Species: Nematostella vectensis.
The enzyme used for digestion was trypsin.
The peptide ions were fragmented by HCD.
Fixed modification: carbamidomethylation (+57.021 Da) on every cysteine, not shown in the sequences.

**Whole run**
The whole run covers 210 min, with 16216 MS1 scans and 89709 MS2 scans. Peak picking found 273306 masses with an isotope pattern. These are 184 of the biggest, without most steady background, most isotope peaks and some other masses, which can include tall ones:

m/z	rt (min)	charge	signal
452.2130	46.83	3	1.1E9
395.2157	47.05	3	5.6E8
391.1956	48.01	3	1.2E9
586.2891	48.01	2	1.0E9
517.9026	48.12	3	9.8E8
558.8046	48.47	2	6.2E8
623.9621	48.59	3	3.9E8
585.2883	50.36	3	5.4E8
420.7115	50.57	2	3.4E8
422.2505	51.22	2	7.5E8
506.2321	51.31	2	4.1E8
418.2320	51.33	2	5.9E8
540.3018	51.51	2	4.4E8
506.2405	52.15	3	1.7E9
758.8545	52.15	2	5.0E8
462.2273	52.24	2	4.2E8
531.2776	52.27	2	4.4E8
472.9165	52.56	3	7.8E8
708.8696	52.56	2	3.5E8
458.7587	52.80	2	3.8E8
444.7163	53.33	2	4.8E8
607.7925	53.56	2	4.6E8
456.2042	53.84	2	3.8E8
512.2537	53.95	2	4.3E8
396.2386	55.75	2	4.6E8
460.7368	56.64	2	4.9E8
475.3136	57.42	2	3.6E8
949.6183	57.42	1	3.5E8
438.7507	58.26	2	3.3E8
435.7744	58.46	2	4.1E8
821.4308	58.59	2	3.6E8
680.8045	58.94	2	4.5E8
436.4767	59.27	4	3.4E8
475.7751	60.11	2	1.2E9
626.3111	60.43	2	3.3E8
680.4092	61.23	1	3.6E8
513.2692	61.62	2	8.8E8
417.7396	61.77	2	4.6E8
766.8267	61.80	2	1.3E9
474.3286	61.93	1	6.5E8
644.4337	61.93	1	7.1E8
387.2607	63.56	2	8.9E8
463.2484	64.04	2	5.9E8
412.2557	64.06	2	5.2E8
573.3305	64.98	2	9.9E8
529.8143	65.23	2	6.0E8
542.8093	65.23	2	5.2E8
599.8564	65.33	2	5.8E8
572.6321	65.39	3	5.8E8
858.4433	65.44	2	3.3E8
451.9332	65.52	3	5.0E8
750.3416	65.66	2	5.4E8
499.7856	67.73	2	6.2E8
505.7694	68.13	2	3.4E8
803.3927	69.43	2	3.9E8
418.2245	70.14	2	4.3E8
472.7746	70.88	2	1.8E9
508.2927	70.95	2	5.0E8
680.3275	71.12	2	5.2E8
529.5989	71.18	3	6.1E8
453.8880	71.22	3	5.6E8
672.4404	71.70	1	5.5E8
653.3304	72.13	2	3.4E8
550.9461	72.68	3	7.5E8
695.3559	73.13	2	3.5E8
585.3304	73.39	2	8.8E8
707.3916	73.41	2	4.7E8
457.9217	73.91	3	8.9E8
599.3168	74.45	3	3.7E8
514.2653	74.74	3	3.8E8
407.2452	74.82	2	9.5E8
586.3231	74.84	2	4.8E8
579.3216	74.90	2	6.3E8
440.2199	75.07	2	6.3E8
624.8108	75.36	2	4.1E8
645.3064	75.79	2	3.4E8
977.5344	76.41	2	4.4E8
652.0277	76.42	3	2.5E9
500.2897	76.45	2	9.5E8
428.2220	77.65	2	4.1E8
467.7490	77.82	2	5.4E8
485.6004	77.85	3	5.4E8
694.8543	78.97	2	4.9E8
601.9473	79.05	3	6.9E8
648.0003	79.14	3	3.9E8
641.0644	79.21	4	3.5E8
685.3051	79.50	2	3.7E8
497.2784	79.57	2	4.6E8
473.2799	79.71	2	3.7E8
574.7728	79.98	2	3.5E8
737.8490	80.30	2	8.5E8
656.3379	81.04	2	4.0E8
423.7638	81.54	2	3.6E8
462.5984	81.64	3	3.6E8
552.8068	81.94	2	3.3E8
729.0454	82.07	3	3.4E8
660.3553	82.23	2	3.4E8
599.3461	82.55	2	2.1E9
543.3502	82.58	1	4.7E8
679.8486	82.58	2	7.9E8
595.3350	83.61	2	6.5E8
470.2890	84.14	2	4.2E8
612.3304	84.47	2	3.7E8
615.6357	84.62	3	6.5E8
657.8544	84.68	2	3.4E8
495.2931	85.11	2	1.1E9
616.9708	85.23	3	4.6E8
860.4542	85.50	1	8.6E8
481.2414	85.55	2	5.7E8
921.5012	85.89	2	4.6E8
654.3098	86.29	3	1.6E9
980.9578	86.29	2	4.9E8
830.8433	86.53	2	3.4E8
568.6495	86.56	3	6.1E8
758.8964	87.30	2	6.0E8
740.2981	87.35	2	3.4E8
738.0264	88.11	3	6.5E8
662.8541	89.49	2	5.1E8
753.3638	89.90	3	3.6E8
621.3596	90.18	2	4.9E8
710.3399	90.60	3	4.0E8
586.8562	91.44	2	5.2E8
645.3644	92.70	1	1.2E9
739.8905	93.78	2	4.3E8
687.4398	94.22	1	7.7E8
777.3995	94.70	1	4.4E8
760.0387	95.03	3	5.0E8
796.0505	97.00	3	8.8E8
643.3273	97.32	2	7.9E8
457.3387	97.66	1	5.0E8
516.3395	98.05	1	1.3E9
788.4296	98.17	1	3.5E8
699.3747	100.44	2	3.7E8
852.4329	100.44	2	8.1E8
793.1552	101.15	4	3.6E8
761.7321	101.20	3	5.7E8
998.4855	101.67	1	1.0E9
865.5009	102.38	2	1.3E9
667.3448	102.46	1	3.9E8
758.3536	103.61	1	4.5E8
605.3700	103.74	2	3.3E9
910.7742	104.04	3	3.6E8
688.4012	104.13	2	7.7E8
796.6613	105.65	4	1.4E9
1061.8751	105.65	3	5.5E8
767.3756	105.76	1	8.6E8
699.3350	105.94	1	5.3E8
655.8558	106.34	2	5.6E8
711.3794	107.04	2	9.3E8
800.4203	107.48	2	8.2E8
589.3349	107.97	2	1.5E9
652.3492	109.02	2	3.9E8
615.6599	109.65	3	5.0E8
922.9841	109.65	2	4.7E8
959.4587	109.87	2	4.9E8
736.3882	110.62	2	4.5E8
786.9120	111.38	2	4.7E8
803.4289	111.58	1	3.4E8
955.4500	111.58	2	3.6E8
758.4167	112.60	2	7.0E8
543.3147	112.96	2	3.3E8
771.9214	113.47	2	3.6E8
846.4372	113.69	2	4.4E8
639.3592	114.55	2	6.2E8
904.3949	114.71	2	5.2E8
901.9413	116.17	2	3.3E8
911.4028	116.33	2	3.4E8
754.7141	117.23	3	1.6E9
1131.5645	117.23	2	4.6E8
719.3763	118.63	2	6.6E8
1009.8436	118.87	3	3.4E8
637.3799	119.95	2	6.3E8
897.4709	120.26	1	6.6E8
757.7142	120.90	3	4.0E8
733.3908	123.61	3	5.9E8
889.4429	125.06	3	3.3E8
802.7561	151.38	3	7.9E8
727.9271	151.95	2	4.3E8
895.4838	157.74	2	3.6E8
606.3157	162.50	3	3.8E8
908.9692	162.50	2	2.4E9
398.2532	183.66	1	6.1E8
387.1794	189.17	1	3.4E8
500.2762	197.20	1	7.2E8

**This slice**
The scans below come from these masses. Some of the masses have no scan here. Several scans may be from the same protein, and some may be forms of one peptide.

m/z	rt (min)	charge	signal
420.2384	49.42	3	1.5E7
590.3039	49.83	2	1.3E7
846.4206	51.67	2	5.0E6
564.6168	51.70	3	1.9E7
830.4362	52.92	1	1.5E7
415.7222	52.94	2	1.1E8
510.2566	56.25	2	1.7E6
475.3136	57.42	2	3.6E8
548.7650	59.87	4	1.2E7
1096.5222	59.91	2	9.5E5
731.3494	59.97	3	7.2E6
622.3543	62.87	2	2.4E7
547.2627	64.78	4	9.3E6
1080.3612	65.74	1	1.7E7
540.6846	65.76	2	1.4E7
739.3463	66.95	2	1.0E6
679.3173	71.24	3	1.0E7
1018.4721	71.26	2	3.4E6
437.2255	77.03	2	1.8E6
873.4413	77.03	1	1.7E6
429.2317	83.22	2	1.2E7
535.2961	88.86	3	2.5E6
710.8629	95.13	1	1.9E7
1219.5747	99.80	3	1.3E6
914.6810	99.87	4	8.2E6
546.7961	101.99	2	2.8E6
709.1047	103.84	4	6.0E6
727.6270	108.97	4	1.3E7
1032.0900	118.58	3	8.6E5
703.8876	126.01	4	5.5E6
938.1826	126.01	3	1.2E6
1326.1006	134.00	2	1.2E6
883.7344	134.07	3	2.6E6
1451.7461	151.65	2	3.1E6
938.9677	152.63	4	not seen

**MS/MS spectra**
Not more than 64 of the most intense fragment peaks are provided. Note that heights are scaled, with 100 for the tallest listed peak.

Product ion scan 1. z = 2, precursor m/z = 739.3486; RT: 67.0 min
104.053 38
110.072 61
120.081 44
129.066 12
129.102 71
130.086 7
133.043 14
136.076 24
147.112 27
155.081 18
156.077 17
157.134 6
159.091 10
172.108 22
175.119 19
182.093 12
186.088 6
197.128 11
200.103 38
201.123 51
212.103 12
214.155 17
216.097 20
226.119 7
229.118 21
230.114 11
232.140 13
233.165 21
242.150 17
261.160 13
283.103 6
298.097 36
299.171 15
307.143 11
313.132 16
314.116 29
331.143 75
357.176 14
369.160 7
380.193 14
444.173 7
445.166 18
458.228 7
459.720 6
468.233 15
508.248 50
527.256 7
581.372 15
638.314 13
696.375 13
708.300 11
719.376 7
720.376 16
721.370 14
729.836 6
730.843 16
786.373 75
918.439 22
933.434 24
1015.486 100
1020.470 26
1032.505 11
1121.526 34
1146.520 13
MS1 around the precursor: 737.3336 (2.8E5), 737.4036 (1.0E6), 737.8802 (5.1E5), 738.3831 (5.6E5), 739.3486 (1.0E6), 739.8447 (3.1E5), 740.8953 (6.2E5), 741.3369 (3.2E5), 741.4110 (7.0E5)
Proposed sequence: DLQTSFPQQEER
Confidence: confident
From: Uncharacterized protein (NEMVEDRAFT_v1g239517, A7RN44)
Assigned peaks: {"y1": 175.119, "y6": 786.373, "y7": 933.434, "y8": 1020.470, "y9": 1121.526, "b2": 229.118, "b3": 357.176, "b4": 458.228, "b5-H2O": 527.256, "a2": 201.123, "parent-NH3 2+": 730.843, "immonium F": 120.081}

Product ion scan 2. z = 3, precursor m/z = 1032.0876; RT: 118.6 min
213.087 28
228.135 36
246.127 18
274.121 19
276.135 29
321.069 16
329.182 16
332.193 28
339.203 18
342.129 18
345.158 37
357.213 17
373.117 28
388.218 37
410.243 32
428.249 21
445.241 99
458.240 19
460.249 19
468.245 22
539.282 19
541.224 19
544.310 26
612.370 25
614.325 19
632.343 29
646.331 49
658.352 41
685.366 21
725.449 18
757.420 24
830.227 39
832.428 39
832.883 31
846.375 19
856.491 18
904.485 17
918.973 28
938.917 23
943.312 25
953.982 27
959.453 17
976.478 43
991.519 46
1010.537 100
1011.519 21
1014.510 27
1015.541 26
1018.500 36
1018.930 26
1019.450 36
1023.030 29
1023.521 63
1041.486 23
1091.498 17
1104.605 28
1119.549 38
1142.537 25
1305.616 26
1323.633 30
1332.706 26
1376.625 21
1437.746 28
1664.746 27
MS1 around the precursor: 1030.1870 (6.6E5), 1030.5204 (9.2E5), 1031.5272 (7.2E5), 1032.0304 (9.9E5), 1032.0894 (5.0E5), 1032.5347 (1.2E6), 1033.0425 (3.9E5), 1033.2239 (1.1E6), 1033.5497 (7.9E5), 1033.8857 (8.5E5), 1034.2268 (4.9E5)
Proposed sequence: CCSCFDIICPDPDEGFTGESVWQGQK at M+2
Confidence: confident
From: Uncharacterized protein (NEMVEDRAFT_v1g239517, A7RN44)
Assigned peaks: {"y3": 332.193, "y4": 460.249, "y5": 646.331, "y7": 832.428, "y9": 1018.500, "y10": 1119.549, "y12": 1323.633, "y15": 1664.746, "y15 2+": 832.883, "y17 2+": 938.917, "y18 2+": 1018.930, "b2": 321.069, "b6": 830.227, "b7": 943.312, "y12-H2O": 1305.616, "internal PDE": 342.129, "internal CPD": 373.117}

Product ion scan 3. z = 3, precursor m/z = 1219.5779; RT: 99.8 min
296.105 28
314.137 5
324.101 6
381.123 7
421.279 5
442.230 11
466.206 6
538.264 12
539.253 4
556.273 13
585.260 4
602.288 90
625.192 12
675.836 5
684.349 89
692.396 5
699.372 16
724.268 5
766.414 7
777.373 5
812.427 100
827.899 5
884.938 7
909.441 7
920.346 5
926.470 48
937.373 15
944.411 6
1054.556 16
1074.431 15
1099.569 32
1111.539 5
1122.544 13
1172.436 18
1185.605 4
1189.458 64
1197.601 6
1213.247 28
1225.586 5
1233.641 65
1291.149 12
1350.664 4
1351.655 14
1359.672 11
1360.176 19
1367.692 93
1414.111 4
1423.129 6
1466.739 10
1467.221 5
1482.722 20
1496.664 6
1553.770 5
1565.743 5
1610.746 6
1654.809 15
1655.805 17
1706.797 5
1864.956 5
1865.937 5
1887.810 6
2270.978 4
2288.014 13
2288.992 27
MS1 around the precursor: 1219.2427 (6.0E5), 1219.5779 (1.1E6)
Proposed sequence: CYGEDVNVHDPPLLYDITADPSEKNPIPSGDAR at M+2
Confidence: confident
From: Sulfatase N-terminal domain-containing protein (NEMVEDRAFT_v1g215719, A7SQ82)
Assigned peaks: {"y6": 602.288, "y8": 812.427, "y9": 926.470, "y10": 1054.556, "y13": 1367.692, "y13 2+": 684.349, "y14": 1482.722, "y15": 1553.770, "y15 2+": 777.373, "y16": 1654.809, "y16 2+": 827.899, "y23 2+": 1233.641, "y24 2+": 1291.149, "y25 2+": 1359.672, "b2": 324.101, "b3": 381.123, "b5": 625.192, "b6": 724.268, "b8": 937.373, "b9": 1074.431, "b10": 1189.458, "b13": 1496.664, "b16": 1887.810, "b16 2+": 944.411, "b20": 2288.014, "y6-NH3": 585.260, "y9-NH3": 909.441, "y13-NH3": 1350.664, "y13-NH3 2+": 675.836, "b8-NH3": 920.346, "b10-NH3": 1172.436, "b20-NH3": 2270.978, "b29-NH3 2+": 1610.746, "a2": 296.105, "parent-NH3 3+": 1213.247, "internal PSE": 314.137, "internal PPLL": 421.279, "internal PSEK": 442.230, "internal NVHD": 466.206, "internal PSEKN": 556.273, "internal PPLLYD": 699.372, "y13-NH3 iso1": 1351.655, "y25 2+ iso1": 1360.176, "y16 iso1": 1655.805}

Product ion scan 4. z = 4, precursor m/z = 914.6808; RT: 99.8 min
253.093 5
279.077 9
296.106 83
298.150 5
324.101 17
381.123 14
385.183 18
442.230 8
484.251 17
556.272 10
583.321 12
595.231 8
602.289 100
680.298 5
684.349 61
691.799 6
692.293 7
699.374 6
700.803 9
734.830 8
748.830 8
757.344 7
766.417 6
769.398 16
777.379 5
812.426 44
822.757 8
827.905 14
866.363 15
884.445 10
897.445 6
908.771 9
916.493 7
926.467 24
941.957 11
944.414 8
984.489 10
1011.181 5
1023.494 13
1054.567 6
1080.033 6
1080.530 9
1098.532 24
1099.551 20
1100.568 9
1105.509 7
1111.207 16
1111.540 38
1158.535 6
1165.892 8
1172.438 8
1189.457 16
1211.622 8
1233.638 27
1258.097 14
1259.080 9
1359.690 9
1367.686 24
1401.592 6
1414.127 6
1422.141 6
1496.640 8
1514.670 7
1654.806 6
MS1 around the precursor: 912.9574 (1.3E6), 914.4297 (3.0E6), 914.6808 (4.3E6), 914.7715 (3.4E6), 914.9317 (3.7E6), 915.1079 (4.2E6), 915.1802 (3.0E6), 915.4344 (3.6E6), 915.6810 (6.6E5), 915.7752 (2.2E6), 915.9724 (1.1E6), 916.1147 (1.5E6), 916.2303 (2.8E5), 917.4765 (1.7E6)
Proposed sequence: CYGEDVNVHDPPLLYDITADPSEKNPIPSGDAR at M+1
Confidence: confident
From: Sulfatase N-terminal domain-containing protein (NEMVEDRAFT_v1g215719, A7SQ82)
Assigned peaks: {"y6": 602.289, "y8": 812.426, "y9": 926.467, "y10": 1054.567, "y13": 1367.686, "y13 2+": 684.349, "y15 2+": 777.379, "y16": 1654.806, "y16 2+": 827.905, "y17 2+": 884.445, "y18 2+": 941.957, "y19 2+": 1023.494, "y20 2+": 1080.033, "y23 2+": 1233.638, "y23 3+": 822.757, "y31 3+": 1111.207, "b2": 324.101, "b3": 381.123, "b10": 1189.457, "b10 2+": 595.231, "b12 2+": 692.293, "b13": 1496.640, "b13 2+": 748.830, "b16 2+": 944.414, "b25 2+": 1422.141, "b10-NH3": 1172.438, "a2": 296.106, "internal HD": 253.093, "internal PSEK": 442.230, "internal PSEKN": 556.272, "internal PPLLYD": 699.374, "y20 2+ iso1": 1080.530, "y31 3+ iso1": 1111.540}

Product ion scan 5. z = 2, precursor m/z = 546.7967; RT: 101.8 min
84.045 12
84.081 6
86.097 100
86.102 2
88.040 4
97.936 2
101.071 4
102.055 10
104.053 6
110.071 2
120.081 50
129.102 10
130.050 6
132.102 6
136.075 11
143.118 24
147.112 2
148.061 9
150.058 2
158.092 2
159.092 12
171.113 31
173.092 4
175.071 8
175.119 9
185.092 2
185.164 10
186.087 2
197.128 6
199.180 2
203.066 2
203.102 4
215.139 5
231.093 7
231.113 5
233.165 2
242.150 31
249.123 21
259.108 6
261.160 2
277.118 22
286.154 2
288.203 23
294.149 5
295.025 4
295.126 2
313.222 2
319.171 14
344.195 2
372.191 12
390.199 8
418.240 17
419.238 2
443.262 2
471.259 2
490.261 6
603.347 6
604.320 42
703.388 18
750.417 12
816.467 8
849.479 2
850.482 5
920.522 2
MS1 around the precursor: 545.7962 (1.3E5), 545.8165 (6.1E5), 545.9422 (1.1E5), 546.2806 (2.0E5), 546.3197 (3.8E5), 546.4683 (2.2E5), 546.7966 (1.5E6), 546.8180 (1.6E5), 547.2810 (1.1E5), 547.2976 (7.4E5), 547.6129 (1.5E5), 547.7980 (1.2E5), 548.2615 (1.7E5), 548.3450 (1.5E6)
Proposed sequence: EFLVWVSGR
Confidence: confident
From: CAP N-terminal domain-containing protein (NEMVEDRAFT_v1g241879, A7S004)
Assigned peaks: {"y1": 175.119, "y3": 319.171, "y4": 418.240, "y5": 604.320, "y6": 703.388, "y7": 816.467, "b2": 277.118, "b3": 390.199, "y1-NH3": 158.092, "y5-NH3 2+": 294.149, "b2-H2O": 259.108, "b3-H2O": 372.191, "b4-H2O": 471.259, "a1": 102.055, "a2": 249.123, "internal FL-CO": 233.165, "internal FL": 261.160, "internal VW": 286.154, "immonium E-H2O": 84.045, "immonium L/I": 86.097, "immonium F": 120.081, "immonium W": 159.092}

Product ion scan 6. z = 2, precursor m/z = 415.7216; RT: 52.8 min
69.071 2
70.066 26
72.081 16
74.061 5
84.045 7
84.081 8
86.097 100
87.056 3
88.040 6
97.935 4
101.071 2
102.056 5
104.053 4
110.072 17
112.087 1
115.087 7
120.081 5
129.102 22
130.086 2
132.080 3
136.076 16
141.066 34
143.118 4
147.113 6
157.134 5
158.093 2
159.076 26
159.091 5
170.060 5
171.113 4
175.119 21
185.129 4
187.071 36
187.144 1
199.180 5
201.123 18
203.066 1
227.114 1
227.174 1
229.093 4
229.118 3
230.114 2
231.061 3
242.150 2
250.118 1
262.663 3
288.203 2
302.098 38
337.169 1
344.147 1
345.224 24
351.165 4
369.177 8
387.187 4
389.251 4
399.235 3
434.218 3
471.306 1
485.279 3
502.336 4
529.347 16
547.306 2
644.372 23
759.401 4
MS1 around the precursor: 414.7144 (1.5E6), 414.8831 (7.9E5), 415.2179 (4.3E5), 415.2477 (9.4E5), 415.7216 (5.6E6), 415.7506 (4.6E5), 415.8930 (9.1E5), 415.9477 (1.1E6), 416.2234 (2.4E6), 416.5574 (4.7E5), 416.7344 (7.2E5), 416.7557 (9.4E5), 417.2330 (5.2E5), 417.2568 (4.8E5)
Proposed sequence: ADDIAGIR
Confidence: confident
From: Peptidase metallopeptidase domain-containing protein (NEMVEDRAFT_v1g113239, A7SCE8)
Assigned peaks: {"y1": 175.119, "y2": 288.203, "y3": 345.224, "y5": 529.347, "y6": 644.372, "y7": 759.401, "b2": 187.071, "b3": 302.098, "y1-NH3": 158.093, "y4-NH3": 399.235, "a2": 159.076, "internal GI-CO": 143.118, "internal IA-CO": 157.134, "internal GI": 171.113, "internal IA": 185.129, "internal DI-CO": 201.123, "internal DD-CO": 203.066, "internal DI": 229.118, "internal DD": 231.061, "internal IAG": 242.150, "internal DDI": 344.147, "immonium L/I": 86.097, "immonium D": 88.040, "immonium R-NH3": 112.087}

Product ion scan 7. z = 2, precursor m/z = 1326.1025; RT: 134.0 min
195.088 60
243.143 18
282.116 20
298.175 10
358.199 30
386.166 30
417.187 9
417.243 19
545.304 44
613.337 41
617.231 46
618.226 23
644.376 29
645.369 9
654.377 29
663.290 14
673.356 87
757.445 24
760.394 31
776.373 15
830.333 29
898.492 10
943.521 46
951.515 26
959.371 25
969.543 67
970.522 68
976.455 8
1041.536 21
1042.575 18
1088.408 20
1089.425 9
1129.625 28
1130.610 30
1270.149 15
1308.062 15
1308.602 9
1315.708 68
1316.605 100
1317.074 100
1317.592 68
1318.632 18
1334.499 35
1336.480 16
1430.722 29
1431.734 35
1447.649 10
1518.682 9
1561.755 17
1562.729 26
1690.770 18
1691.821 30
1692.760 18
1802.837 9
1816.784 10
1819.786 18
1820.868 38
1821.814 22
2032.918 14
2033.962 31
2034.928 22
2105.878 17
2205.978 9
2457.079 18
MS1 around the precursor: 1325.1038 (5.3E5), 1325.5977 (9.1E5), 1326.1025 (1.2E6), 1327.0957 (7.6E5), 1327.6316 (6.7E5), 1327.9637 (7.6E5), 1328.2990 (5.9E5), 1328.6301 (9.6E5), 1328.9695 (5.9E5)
Proposed sequence: HGSYGDNVEEMDWSVGEIVGALER at M+2
Confidence: confident
From: Sulfatase N-terminal domain-containing protein (NEMVEDRAFT_v1g215719, A7SQ82)
Assigned peaks: {"y3": 417.243, "y5": 545.304, "y6": 644.376, "y7": 757.445, "y9": 943.521, "y10": 1042.575, "y11": 1129.625, "y12": 1315.708, "y13": 1430.722, "y14": 1561.755, "b2": 195.088, "b3": 282.116, "b6": 617.231, "b8": 830.333, "b9": 959.371, "b10": 1088.408, "b12": 1334.499, "y16-NH3": 1802.837, "b23-H2O": 2457.079, "parent-NH3 2+": 1316.605, "internal GDNV": 386.166, "y13 iso1": 1431.734}

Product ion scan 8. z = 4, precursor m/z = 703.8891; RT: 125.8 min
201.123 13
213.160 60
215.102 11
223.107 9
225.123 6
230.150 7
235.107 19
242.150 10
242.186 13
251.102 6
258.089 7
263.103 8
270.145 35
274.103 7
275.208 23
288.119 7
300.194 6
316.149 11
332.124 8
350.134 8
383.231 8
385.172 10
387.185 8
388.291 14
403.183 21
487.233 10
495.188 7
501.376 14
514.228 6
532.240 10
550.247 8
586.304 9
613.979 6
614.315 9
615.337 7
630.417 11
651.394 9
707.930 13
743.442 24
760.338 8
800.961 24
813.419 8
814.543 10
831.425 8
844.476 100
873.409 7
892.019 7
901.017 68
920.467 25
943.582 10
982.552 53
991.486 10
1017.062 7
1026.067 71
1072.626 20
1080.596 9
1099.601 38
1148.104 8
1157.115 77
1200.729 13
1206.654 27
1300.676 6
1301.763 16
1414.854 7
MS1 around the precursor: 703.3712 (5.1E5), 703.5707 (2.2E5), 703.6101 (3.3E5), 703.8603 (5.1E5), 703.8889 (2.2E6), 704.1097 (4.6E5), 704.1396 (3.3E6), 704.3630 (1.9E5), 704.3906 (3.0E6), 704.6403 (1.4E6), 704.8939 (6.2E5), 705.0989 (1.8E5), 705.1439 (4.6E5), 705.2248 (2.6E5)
Proposed sequence: LVSTVDFSYLSDALTKEEALEILKK
Confidence: confident
From: Mitochondrial enolase superfamily member 1 (NEMVEDRAFT_v1g157829, A7RF96)
Assigned peaks: {"y2": 275.208, "y3": 388.291, "y4": 501.376, "y5": 630.417, "y7": 814.543, "y8": 943.582, "y9": 1072.626, "y10": 1200.729, "y11": 1301.763, "y11 2+": 651.394, "y12": 1414.854, "y12 2+": 707.930, "y13 2+": 743.442, "y14 2+": 800.961, "y15 2+": 844.476, "y16 2+": 901.017, "y17 2+": 982.552, "y18 2+": 1026.067, "y19 2+": 1099.601, "y20 2+": 1157.115, "y21 2+": 1206.654, "y23 2+": 1300.676, "b2": 213.160, "b3": 300.194, "b6": 615.337, "y16-H2O 2+": 892.019, "y18-H2O 2+": 1017.062, "y20-H2O 2+": 1148.104, "b4-H2O": 383.231, "b8-H2O": 831.425, "b18-NH3 2+": 991.486, "internal TV": 201.123, "internal VD": 215.102, "internal SY-CO": 223.107, "internal TK": 230.150, "internal FS": 235.107, "internal LK": 242.186, "internal SY": 251.102, "internal DF": 263.103, "internal SDA": 274.103, "internal TVD": 316.149, "internal DFS-H2O": 332.124, "internal DFS": 350.134, "internal KEE": 387.185, "internal STVD": 403.183}

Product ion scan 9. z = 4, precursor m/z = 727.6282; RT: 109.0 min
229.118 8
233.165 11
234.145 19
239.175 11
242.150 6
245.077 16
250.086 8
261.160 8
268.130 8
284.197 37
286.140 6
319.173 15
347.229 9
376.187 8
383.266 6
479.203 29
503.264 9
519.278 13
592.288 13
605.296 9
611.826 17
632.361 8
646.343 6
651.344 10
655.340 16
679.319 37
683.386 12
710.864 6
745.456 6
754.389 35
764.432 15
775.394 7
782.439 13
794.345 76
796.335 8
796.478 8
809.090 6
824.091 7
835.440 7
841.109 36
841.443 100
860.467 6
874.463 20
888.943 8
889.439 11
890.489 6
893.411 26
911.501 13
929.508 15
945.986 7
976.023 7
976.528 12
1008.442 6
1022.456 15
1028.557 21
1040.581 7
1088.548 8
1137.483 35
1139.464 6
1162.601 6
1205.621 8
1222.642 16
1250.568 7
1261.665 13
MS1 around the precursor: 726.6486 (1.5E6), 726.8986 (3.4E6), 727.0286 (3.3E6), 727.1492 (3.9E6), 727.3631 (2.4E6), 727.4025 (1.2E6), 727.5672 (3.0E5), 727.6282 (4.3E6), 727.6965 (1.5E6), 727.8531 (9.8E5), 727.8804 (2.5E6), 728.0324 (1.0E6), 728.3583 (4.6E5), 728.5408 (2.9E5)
Proposed sequence: GLAEFKPVWIEEPTSPDDVLGHAAISK at M+1
Confidence: probable
From: Mitochondrial enolase superfamily member 1 (NEMVEDRAFT_v1g157829, A7RF96)
Assigned peaks: {"y2": 234.145, "y3": 347.229, "y7": 683.386, "y12": 1222.642, "y12 2+": 611.826, "y13 2+": 655.340, "y15 2+": 754.389, "y15 3+": 503.264, "b3": 242.150, "b9": 1028.557, "y12-NH3": 1205.621, "y13-H2O 2+": 646.343}

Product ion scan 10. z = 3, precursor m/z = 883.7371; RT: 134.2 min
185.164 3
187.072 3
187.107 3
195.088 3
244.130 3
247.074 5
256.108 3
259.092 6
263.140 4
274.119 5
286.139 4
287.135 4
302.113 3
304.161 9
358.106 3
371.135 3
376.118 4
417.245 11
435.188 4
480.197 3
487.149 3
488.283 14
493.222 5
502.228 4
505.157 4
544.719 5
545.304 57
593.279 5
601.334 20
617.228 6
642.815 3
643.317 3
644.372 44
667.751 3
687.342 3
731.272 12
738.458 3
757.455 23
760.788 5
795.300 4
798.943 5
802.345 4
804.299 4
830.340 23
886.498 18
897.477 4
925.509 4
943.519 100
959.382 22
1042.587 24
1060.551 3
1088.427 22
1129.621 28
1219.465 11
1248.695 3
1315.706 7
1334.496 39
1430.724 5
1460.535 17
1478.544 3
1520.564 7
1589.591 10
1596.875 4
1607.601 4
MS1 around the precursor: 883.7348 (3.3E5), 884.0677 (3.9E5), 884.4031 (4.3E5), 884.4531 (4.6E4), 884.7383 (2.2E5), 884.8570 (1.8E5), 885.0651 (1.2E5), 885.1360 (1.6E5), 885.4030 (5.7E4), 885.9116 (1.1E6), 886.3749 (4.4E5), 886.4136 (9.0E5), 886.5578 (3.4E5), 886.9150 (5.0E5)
Proposed sequence: HGSYGDNVEEMDWSVGEIVGALER
Confidence: confident
From: Sulfatase N-terminal domain-containing protein (NEMVEDRAFT_v1g215719, A7SQ82)
Assigned peaks: {"y2": 304.161, "y3": 417.245, "y4": 488.283, "y5": 545.304, "y6": 644.372, "y7": 757.455, "y8": 886.498, "y9": 943.519, "y10": 1042.587, "y11": 1129.621, "y12": 1315.706, "y13": 1430.724, "b2": 195.088, "b6": 617.228, "b7": 731.272, "b8": 830.340, "b9": 959.382, "b9 2+": 480.197, "b10": 1088.427, "b10 2+": 544.719, "b11": 1219.465, "b12": 1334.496, "b12 2+": 667.751, "b13": 1520.564, "b13 2+": 760.788, "b14": 1607.601, "b14 2+": 804.299, "y2-NH3": 287.135, "y9-H2O": 925.509, "b14-H2O": 1589.591, "b14-H2O 2+": 795.300, "a8": 802.345, "internal GE": 187.072, "internal SV": 187.107, "internal SVG": 244.130, "internal MD": 247.074, "internal WS-H2O": 256.108, "internal EE": 259.092, "internal WS": 274.119, "internal VGE": 286.139, "internal DW": 302.113, "internal EMD-H2O": 358.106, "internal EMD": 376.118, "internal EEMD": 505.157}

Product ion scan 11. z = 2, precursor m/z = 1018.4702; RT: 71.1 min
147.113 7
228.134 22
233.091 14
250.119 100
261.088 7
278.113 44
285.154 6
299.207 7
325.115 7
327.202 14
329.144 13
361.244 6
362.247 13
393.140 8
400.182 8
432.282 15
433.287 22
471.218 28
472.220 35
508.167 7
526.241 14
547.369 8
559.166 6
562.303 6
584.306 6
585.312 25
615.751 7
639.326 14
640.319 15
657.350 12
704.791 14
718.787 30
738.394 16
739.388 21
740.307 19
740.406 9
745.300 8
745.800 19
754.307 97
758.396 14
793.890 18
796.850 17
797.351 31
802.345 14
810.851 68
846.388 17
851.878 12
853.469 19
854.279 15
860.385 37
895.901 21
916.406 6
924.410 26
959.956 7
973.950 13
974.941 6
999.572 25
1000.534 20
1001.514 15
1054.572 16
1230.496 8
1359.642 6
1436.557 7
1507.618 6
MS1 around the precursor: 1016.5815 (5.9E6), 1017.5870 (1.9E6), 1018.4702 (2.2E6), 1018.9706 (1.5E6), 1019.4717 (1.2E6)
Proposed sequence: NYDDGSSDKPYGHALVAGVA
Confidence: confident
From: 60S ribosomal protein L27 (NEMVEDRAFT_v1g234712, A7S072)
Assigned peaks: {"y11": 1054.572, "b2": 278.113, "b3": 393.140, "b4": 508.167, "b8": 854.279, "b13": 1436.557, "b13 2+": 718.787, "b14": 1507.618, "b14 2+": 754.307, "b15 2+": 810.851, "b16 2+": 860.385, "b17 2+": 895.901, "b18 2+": 924.410, "b19 2+": 973.950, "y3-H2O": 228.134, "b2-NH3": 261.088, "b14-H2O 2+": 745.300, "b14-NH3 2+": 745.800, "b15-NH3 2+": 802.345, "b16-NH3 2+": 851.878, "a2": 250.119, "internal VAGV": 327.202, "internal PYGHA": 526.241, "internal PYGHAL": 639.326}

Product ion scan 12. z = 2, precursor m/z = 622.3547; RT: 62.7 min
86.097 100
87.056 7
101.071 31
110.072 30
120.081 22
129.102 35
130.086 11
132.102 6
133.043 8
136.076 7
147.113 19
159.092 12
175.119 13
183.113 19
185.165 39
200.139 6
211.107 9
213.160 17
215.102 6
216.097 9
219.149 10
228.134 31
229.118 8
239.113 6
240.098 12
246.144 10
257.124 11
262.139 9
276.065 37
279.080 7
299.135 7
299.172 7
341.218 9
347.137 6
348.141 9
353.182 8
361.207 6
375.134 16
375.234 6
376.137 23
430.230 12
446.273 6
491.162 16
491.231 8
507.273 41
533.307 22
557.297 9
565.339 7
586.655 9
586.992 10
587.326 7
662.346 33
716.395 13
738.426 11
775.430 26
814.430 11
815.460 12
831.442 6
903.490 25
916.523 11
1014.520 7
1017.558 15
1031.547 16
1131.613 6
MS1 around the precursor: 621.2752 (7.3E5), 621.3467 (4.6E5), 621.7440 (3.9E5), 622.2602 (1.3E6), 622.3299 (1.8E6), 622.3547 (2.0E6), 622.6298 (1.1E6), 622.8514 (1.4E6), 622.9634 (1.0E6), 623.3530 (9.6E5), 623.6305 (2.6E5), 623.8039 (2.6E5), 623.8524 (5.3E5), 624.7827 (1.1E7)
Proposed sequence: LVQQLESATVR
Confidence: confident
From: CAP N-terminal domain-containing protein (NEMVEDRAFT_v1g241879, A7S004)
Assigned peaks: {"y1": 175.119, "y3": 375.234, "y4": 446.273, "y5": 533.307, "y6": 662.346, "y7": 775.430, "y8": 903.490, "y9": 1031.547, "b2": 213.160, "b3": 341.218, "y9-NH3": 1014.520, "y9-H2O 2+": 507.273, "y10-NH3 2+": 557.297, "b5-NH3": 565.339, "a2": 185.165, "immonium L/I": 86.097, "immonium Q": 101.071}

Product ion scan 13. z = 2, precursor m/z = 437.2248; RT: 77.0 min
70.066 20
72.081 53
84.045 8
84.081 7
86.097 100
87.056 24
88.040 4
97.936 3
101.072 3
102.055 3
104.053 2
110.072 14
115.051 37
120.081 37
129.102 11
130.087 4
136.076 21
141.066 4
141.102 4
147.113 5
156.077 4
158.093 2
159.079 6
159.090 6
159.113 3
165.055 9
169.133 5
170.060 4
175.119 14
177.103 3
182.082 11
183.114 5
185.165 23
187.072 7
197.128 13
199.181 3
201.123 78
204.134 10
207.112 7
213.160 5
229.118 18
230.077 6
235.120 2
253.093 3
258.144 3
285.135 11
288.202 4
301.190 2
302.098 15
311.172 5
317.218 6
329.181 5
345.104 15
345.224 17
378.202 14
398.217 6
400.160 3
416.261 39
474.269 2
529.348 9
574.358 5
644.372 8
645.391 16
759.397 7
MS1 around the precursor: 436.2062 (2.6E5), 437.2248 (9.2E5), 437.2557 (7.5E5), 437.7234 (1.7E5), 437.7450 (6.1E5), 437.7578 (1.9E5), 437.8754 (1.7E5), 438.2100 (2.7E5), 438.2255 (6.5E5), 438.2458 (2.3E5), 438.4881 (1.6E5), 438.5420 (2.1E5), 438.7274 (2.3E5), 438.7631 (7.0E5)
Relative to scan 6, the neutral mass is about 43.01 Da heavier. Shared peaks include scan 6's y1, y2, y3, y5, y6 and y7. Moved by the same mass: that scan's b2 to 230.077, b3 to 345.104.
Proposed sequence: (carb)-ADDIAGIR
Confidence: probable
From: Peptidase metallopeptidase domain-containing protein (NEMVEDRAFT_v1g113239, A7SCE8)
Assigned peaks: {"y1": 175.119, "y2": 288.202, "y3": 345.224, "y4": 416.261, "y5": 529.348, "y6": 644.372, "y7": 759.397, "b1": 115.051, "b2": 230.077, "b3": 345.104, "y1-NH3": 158.093, "a1": 87.056, "immonium L/I": 86.097, "immonium D": 88.040}

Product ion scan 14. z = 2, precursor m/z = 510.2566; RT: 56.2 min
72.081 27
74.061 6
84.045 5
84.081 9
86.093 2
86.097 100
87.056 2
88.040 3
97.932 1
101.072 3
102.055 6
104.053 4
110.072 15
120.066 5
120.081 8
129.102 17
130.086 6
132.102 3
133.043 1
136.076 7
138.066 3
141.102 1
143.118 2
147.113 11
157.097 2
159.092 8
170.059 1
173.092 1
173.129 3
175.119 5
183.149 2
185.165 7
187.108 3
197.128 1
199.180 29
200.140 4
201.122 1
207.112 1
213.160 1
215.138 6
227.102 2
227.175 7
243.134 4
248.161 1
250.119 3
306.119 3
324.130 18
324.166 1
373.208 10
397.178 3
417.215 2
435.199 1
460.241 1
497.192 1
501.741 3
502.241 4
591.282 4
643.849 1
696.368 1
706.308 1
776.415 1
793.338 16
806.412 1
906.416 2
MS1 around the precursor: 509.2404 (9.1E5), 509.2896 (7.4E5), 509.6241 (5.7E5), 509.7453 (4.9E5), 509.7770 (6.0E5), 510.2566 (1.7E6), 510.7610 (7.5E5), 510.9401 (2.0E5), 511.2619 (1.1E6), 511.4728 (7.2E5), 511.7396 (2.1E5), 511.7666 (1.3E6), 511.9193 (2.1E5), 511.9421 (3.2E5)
Proposed sequence: LLSDMSPEK
Confidence: confident
From: Mitochondrial enolase superfamily member 1 (NEMVEDRAFT_v1g157829, A7RF96)
Assigned peaks: {"y1": 147.113, "y3": 373.208, "y4": 460.241, "y5": 591.282, "y6": 706.308, "y7": 793.338, "y7 2+": 397.178, "y8": 906.416, "b2": 227.175, "y1-H2O": 129.102, "y1-NH3": 130.086, "a2": 199.180, "parent-NH3 2+": 501.741, "internal LS-CO": 173.129, "internal LS": 201.122, "internal PE": 227.102, "immonium E-H2O": 84.045, "immonium K-NH3": 84.081, "immonium L/I": 86.097, "immonium D": 88.040, "immonium E": 102.055, "immonium M": 104.053, "parent-NH3 2+ iso1": 502.241}

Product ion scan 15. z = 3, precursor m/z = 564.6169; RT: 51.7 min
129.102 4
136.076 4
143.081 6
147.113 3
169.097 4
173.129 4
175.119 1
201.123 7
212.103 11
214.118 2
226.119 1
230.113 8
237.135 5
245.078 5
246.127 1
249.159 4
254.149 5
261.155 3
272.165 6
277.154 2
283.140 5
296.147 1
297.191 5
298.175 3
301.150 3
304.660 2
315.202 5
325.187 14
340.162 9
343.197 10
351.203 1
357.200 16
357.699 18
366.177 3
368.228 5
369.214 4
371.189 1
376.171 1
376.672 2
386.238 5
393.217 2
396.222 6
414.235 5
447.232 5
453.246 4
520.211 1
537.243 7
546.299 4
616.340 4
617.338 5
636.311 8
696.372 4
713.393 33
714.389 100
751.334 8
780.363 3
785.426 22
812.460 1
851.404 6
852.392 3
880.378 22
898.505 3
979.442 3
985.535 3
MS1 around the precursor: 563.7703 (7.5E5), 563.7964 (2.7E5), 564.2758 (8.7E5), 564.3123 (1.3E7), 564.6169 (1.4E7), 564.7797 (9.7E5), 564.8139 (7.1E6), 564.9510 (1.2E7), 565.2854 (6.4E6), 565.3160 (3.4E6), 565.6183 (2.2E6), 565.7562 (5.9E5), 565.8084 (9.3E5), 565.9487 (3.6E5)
Proposed sequence: VHEGNVDEVPNQLNK
Confidence: confident
From: Sulfatase N-terminal domain-containing protein (NEMVEDRAFT_v1g215719, A7SQ82)
Assigned peaks: {"y1": 147.113, "y2": 261.155, "y5": 616.340, "y6": 713.393, "y6 2+": 357.200, "y7": 812.460, "b2": 237.135, "b3": 366.177, "b4 2+": 212.103, "b5": 537.243, "b6": 636.311, "b7": 751.334, "b7 2+": 376.171, "b8": 880.378, "b9": 979.442, "y1-H2O": 129.102, "y6-NH3": 696.372, "b5-NH3": 520.211, "internal PNQ": 340.162, "internal PNQL": 453.246}

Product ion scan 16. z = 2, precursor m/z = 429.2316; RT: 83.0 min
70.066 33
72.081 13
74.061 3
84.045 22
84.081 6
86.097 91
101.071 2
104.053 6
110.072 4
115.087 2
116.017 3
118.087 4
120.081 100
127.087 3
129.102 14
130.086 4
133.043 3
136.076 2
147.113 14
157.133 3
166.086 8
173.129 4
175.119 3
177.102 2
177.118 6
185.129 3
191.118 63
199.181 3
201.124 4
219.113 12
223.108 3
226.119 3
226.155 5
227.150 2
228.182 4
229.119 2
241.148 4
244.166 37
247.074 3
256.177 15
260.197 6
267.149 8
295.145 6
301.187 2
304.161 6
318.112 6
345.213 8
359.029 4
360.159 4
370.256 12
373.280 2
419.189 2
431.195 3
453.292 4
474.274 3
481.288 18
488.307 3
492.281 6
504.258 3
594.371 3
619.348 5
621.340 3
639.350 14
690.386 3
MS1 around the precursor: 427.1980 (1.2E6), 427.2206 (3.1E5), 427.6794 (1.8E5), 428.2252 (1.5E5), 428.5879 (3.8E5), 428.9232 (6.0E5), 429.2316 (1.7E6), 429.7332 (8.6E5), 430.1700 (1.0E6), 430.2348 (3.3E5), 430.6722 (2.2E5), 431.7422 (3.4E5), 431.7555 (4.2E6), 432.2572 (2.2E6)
Proposed sequence: AFFFTPK
Confidence: confident
From: Sulfatase N-terminal domain-containing protein (NEMVEDRAFT_v1g215719, A7SQ82)
Assigned peaks: {"y1": 147.113, "y2": 244.166, "y3": 345.213, "y4": 492.281, "y5": 639.350, "b2": 219.113, "y1-H2O": 129.102, "y1-NH3": 130.086, "y2-H2O": 226.155, "y4-H2O": 474.274, "y5-H2O": 621.340, "a2": 191.118, "internal FF-CO": 267.149, "internal FF": 295.145, "immonium P": 70.066, "immonium T": 74.061, "immonium K-NH3": 84.081, "immonium F": 120.081}

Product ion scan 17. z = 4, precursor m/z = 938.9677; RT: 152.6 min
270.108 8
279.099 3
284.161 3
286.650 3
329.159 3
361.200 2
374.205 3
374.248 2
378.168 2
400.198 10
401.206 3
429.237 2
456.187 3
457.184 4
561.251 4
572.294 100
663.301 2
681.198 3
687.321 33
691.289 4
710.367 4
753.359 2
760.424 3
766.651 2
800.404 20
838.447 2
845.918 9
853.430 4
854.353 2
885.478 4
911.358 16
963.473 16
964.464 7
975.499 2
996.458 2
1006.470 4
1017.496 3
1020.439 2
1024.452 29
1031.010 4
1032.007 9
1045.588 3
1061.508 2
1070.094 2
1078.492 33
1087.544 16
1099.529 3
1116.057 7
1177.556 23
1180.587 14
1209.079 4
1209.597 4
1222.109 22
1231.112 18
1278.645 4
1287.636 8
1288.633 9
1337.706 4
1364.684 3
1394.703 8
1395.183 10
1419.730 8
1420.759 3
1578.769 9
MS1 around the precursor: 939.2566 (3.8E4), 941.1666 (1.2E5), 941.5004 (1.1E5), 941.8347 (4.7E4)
Proposed sequence: HGFDSFYGLPVSNLRPCLLGETIVDYLDPNWR at M+2
Confidence: confident
From: Sulfatase N-terminal domain-containing protein (NEMVEDRAFT_v1g215719, A7SQ82)
Assigned peaks: {"y2": 361.200, "y4": 572.294, "y4 2+": 286.650, "y5": 687.321, "y6": 800.404, "y7": 963.473, "y8": 1078.492, "y9": 1177.556, "y24 2+": 1420.759, "b4": 457.184, "b6": 691.289, "b7": 854.353, "b8": 911.358, "b8 2+": 456.187, "b9": 1024.452, "b10 2+": 561.251, "b15 2+": 845.918, "b18 2+": 1031.010, "b19 2+": 1087.544, "b20 2+": 1116.057, "b21 2+": 1180.587, "b22 2+": 1231.112, "b23 2+": 1287.636, "b25 2+": 1394.703, "b22-H2O 2+": 1222.109, "b23-H2O 2+": 1278.645, "a9": 996.458, "internal DY": 279.099, "internal PVS": 284.161, "internal VDY": 378.168, "internal LGET": 401.206, "internal TIVD": 429.237}

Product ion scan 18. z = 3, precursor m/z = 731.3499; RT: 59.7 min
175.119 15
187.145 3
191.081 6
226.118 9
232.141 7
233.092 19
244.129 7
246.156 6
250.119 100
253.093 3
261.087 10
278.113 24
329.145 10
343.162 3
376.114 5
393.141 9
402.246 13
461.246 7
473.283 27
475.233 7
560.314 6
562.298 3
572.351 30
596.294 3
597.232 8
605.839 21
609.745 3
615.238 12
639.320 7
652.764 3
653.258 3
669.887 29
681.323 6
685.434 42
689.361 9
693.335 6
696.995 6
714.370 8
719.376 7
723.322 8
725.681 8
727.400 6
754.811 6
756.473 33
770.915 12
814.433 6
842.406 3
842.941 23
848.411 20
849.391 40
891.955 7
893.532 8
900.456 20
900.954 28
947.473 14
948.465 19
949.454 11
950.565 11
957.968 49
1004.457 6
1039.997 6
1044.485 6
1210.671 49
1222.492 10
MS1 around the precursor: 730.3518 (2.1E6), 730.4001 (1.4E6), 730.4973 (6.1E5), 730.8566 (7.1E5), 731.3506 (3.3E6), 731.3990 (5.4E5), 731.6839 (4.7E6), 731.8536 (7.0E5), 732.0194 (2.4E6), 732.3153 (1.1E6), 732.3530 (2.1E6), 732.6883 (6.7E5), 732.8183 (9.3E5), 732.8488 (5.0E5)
Against scan 11, this peptide measures about 156.10 Da heavier. Shared peaks include that scan's b2 and b3. Moved by the same mass: scan 11's y11 to 1210.671 (y12 here).
Proposed sequence: NYDDGSSDKPYGHALVAGVAR
Confidence: confident
From: 60S ribosomal protein L27 (NEMVEDRAFT_v1g234712, A7S072)
Assigned peaks: {"y1": 175.119, "y2": 246.156, "y4": 402.246, "y5": 473.283, "y6": 572.351, "y7": 685.434, "y8": 756.473, "y9": 893.532, "y12": 1210.671, "y12 2+": 605.839, "y13 2+": 669.887, "y14 2+": 727.400, "y15 2+": 770.915, "y16 2+": 814.433, "y17 2+": 842.941, "y18 2+": 900.456, "y19 2+": 957.968, "y20 3+": 693.335, "b2": 278.113, "b3": 393.141, "y19-NH3 2+": 949.454, "b2-NH3": 261.087, "b3-NH3": 376.114, "a2": 250.119, "parent-NH3 3+": 725.681, "internal DK": 244.129, "y18 2+ iso1": 900.954}

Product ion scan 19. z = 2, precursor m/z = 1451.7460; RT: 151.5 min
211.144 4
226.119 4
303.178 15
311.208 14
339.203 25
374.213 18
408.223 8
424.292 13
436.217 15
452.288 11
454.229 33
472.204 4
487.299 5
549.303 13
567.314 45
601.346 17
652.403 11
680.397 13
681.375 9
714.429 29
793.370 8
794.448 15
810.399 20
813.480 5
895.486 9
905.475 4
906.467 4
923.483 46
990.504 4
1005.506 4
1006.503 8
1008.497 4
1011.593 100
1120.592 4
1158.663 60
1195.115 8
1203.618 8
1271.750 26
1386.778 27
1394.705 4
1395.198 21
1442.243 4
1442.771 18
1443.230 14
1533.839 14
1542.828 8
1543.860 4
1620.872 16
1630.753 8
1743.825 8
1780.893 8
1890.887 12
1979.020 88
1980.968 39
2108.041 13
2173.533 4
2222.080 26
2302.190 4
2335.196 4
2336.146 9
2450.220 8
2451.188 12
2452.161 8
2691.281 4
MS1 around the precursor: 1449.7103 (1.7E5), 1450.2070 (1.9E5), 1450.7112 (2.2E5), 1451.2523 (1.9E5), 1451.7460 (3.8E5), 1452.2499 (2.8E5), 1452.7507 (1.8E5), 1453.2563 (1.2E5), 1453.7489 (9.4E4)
Proposed sequence: IPAGIDINEPTCSFDIFPTVLNLAGAR at M+1
Confidence: confident
From: Sulfatase N-terminal domain-containing protein (NEMVEDRAFT_v1g215719, A7SQ82)
Assigned peaks: {"y3": 303.178, "y4": 374.213, "y5": 487.299, "y6": 601.346, "y7": 714.429, "y10": 1011.593, "y11": 1158.663, "y12": 1271.750, "y13": 1386.778, "y14": 1533.839, "y15": 1620.872, "y16": 1780.893, "y18": 1979.020, "y19": 2108.041, "y20": 2222.080, "y21": 2335.196, "y22": 2450.220, "y26 2+": 1394.705, "b2": 211.144, "b4": 339.203, "b5": 452.288, "b6": 567.314, "b7": 680.397, "b8": 794.448, "b9": 923.483, "b15": 1630.753, "b16": 1743.825, "b17": 1890.887, "b6-H2O": 549.303, "b9-H2O": 905.475, "b9-NH3": 906.467, "a4": 311.208, "a5": 424.292, "a7": 652.403, "a9": 895.486, "parent-H2O 2+": 1442.243, "internal PAG": 226.119, "internal INEP": 454.229, "internal DINE": 472.204, "y26 2+ iso1": 1395.198}

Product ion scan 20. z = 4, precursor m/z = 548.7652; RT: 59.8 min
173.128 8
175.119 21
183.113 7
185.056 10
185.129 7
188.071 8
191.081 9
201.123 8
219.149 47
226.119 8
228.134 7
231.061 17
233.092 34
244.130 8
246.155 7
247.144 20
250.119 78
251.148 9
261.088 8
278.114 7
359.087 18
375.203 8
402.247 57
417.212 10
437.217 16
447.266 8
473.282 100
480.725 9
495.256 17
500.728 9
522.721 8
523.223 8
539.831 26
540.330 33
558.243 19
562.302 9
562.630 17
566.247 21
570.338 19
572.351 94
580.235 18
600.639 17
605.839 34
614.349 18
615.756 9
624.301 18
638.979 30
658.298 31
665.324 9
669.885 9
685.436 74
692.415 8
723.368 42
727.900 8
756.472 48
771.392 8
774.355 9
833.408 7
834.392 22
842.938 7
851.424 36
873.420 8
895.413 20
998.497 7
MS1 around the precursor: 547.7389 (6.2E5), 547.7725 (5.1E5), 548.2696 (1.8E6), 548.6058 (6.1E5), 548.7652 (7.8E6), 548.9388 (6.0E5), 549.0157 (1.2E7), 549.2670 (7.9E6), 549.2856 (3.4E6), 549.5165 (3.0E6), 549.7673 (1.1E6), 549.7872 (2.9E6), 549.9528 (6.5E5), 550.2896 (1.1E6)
Same neutral mass as scan 18, in a different charge state and at about the same time. Shared peaks include that scan's y4, y5, y6, y7, y8, y12 2+, y13 2+ and y17 2+.
Proposed sequence: NYDDGSSDKPYGHALVAGVAR
Confidence: confident
From: 60S ribosomal protein L27 (NEMVEDRAFT_v1g234712, A7S072)
Assigned peaks: {"y1": 175.119, "y2": 246.155, "y4": 402.247, "y5": 473.282, "y6": 572.351, "y7": 685.436, "y8": 756.472, "y9 2+": 447.266, "y12 2+": 605.839, "y13 2+": 669.885, "y17 2+": 842.938, "y17 3+": 562.302, "y18 3+": 600.639, "y19 3+": 638.979, "b2": 278.114, "b2-NH3": 261.088, "a2": 250.119, "internal AL": 185.129, "internal VAG": 228.134, "internal DD": 231.061, "internal DK": 244.130}

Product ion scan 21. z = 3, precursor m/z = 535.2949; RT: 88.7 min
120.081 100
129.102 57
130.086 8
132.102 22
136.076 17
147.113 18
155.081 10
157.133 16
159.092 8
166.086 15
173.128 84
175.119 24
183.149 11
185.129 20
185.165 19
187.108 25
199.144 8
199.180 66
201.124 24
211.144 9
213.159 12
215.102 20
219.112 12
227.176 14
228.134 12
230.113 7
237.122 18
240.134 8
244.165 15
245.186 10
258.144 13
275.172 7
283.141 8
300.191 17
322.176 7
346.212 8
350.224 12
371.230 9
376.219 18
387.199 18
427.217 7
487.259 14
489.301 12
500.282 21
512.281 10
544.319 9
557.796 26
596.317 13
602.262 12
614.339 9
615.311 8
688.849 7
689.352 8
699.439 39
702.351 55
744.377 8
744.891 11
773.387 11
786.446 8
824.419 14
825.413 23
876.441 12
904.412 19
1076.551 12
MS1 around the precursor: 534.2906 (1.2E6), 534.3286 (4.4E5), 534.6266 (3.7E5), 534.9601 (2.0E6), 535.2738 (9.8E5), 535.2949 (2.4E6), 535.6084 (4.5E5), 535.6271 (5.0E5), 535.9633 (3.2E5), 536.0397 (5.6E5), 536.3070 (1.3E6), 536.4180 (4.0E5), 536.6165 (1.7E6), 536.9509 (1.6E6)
Proposed sequence: IIDGKDMMPLLTQK at M+1
Confidence: confident
From: Sulfatase N-terminal domain-containing protein (NEMVEDRAFT_v1g215719, A7SQ82)
Assigned peaks: {"y1": 147.113, "y2": 275.172, "y3": 376.219, "y4": 489.301, "y6": 699.439, "y6 2+": 350.224, "y9": 1076.551, "y12 2+": 688.849, "b2": 227.176, "b7": 773.387, "b7 2+": 387.199, "y1-H2O": 129.102, "y1-NH3": 130.086, "y2-NH3": 258.144, "a2": 199.180, "y12 2+ iso1": 689.352}

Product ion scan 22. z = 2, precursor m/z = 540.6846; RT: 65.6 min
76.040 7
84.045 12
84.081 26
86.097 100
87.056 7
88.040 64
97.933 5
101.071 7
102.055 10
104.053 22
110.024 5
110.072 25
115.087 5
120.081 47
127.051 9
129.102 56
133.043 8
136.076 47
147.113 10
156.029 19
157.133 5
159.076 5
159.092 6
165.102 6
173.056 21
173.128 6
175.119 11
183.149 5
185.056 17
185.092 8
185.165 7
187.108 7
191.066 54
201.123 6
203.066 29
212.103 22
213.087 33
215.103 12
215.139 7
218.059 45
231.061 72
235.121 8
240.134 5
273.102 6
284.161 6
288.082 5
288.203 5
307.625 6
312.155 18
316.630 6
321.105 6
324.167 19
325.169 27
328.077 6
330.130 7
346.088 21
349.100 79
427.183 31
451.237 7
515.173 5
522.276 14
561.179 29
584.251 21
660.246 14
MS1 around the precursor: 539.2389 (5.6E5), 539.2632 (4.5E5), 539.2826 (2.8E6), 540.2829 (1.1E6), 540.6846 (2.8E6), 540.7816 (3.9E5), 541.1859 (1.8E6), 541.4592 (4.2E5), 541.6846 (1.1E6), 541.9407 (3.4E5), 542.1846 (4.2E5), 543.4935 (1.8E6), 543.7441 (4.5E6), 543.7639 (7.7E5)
Proposed sequence: CGMPDVDDDG
Confidence: confident
From: Peptidase metallopeptidase domain-containing protein (NEMVEDRAFT_v1g113239, A7SCE8)
Assigned peaks: {"y1": 76.040, "y2": 191.066, "b2": 218.059, "b3": 349.100, "b5": 561.179, "b6": 660.246, "y2-H2O": 173.056, "y3-H2O": 288.082, "a1": 133.043, "a3": 321.105, "internal PDV": 312.155, "internal DVD": 330.130, "internal DDD": 346.088, "internal PDVD": 427.183, "immonium D": 88.040, "immonium M": 104.053}

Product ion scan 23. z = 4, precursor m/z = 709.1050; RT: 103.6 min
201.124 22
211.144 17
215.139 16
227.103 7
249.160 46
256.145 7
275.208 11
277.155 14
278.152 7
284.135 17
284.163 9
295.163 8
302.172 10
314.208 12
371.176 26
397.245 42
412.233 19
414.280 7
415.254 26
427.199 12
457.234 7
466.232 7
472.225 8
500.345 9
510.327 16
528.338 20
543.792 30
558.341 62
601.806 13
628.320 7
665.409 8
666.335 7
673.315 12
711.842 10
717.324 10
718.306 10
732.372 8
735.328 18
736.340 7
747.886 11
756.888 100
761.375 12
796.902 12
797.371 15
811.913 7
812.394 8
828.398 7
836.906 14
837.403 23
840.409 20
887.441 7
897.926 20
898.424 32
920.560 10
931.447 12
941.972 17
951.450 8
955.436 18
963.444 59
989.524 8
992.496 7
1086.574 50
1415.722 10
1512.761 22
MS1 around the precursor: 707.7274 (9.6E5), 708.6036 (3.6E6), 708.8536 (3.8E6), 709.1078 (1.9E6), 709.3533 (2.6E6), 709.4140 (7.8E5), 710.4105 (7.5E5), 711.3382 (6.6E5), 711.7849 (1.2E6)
Proposed sequence: unknown

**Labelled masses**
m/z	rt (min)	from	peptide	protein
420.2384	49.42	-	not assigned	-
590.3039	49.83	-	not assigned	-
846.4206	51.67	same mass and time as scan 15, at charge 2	VHEGNVDEVPNQLNK	Sulfatase N-terminal domain-containing protein (A7SQ82)
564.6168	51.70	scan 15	VHEGNVDEVPNQLNK	Sulfatase N-terminal domain-containing protein (A7SQ82)
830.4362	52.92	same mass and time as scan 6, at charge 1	ADDIAGIR	Peptidase metallopeptidase domain-containing protein (A7SCE8)
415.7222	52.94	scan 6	ADDIAGIR	Peptidase metallopeptidase domain-containing protein (A7SCE8)
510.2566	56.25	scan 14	LLSDMSPEK	Mitochondrial enolase superfamily member 1 (A7RF96)
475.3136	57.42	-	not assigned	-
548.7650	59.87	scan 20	NYDDGSSDKPYGHALVAGVAR	60S ribosomal protein L27 (A7S072)
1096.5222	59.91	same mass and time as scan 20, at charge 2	NYDDGSSDKPYGHALVAGVAR	60S ribosomal protein L27 (A7S072)
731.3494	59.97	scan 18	NYDDGSSDKPYGHALVAGVAR	60S ribosomal protein L27 (A7S072)
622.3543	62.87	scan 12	LVQQLESATVR	CAP N-terminal domain-containing protein (A7S004)
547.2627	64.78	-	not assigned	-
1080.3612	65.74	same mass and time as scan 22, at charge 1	CGMPDVDDDG	Peptidase metallopeptidase domain-containing protein (A7SCE8)
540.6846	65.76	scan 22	CGMPDVDDDG	Peptidase metallopeptidase domain-containing protein (A7SCE8)
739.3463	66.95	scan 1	DLQTSFPQQEER	Uncharacterized protein (A7RN44)
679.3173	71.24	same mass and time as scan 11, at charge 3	NYDDGSSDKPYGHALVAGVA	60S ribosomal protein L27 (A7S072)
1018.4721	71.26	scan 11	NYDDGSSDKPYGHALVAGVA	60S ribosomal protein L27 (A7S072)
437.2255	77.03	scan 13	(carb)-ADDIAGIR	Peptidase metallopeptidase domain-containing protein (A7SCE8)
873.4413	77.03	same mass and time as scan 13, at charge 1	(carb)-ADDIAGIR	Peptidase metallopeptidase domain-containing protein (A7SCE8)
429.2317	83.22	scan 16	AFFFTPK	Sulfatase N-terminal domain-containing protein (A7SQ82)
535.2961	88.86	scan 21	IIDGKDMMPLLTQK at M+1	Sulfatase N-terminal domain-containing protein (A7SQ82)
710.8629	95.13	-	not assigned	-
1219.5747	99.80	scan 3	CYGEDVNVHDPPLLYDITADPSEKNPIPSGDAR at M+2	Sulfatase N-terminal domain-containing protein (A7SQ82)
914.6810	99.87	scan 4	CYGEDVNVHDPPLLYDITADPSEKNPIPSGDAR at M+1	Sulfatase N-terminal domain-containing protein (A7SQ82)
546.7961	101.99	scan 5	EFLVWVSGR	CAP N-terminal domain-containing protein (A7S004)
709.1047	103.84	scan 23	not assigned	-
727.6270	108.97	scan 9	GLAEFKPVWIEEPTSPDDVLGHAAISK at M+1	Mitochondrial enolase superfamily member 1 (A7RF96)
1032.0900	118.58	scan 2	CCSCFDIICPDPDEGFTGESVWQGQK at M+2	Uncharacterized protein (A7RN44)
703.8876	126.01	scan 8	LVSTVDFSYLSDALTKEEALEILKK	Mitochondrial enolase superfamily member 1 (A7RF96)
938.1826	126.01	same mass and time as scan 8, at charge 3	LVSTVDFSYLSDALTKEEALEILKK	Mitochondrial enolase superfamily member 1 (A7RF96)
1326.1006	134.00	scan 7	HGSYGDNVEEMDWSVGEIVGALER at M+2	Sulfatase N-terminal domain-containing protein (A7SQ82)
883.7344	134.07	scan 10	HGSYGDNVEEMDWSVGEIVGALER	Sulfatase N-terminal domain-containing protein (A7SQ82)
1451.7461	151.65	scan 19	IPAGIDINEPTCSFDIFPTVLNLAGAR at M+1	Sulfatase N-terminal domain-containing protein (A7SQ82)
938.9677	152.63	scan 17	HGFDSFYGLPVSNLRPCLLGETIVDYLDPNWR at M+2	Sulfatase N-terminal domain-containing protein (A7SQ82)

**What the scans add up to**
- Scans 1 and 2: 2 peptides of Uncharacterized protein (NEMVEDRAFT_v1g239517, A7RN44). These scans cover residues 105-142 of its 242 residues.
- Scans 3, 4, 7, 10, 15, 16, 17, 19 and 21: 7 peptides of Sulfatase N-terminal domain-containing protein (NEMVEDRAFT_v1g215719, A7SQ82). These scans cover residues 150-181, 298-321, 376-402, 408-421, 454-460, 477-509 and 523-537 of its 571 residues.
- Scans 5 and 12: 2 peptides of CAP N-terminal domain-containing protein (NEMVEDRAFT_v1g241879, A7S004). These scans cover residues 44-54 and 114-122 of its 238 residues.
- Scans 6, 13 and 22: 2 peptides of Peptidase metallopeptidase domain-containing protein (NEMVEDRAFT_v1g113239, A7SCE8). These scans cover residues 52-61 and 192-199 of its 204 residues.
- Scans 8, 9 and 14: 3 peptides of Mitochondrial enolase superfamily member 1 (NEMVEDRAFT_v1g157829, A7RF96). These scans cover residues 134-167 and 263-289 of its 442 residues.
- Scans 11, 18 and 20: 2 peptides of 60S ribosomal protein L27 (NEMVEDRAFT_v1g234712, A7S072). These scans cover residues 28-48 of its 136 residues.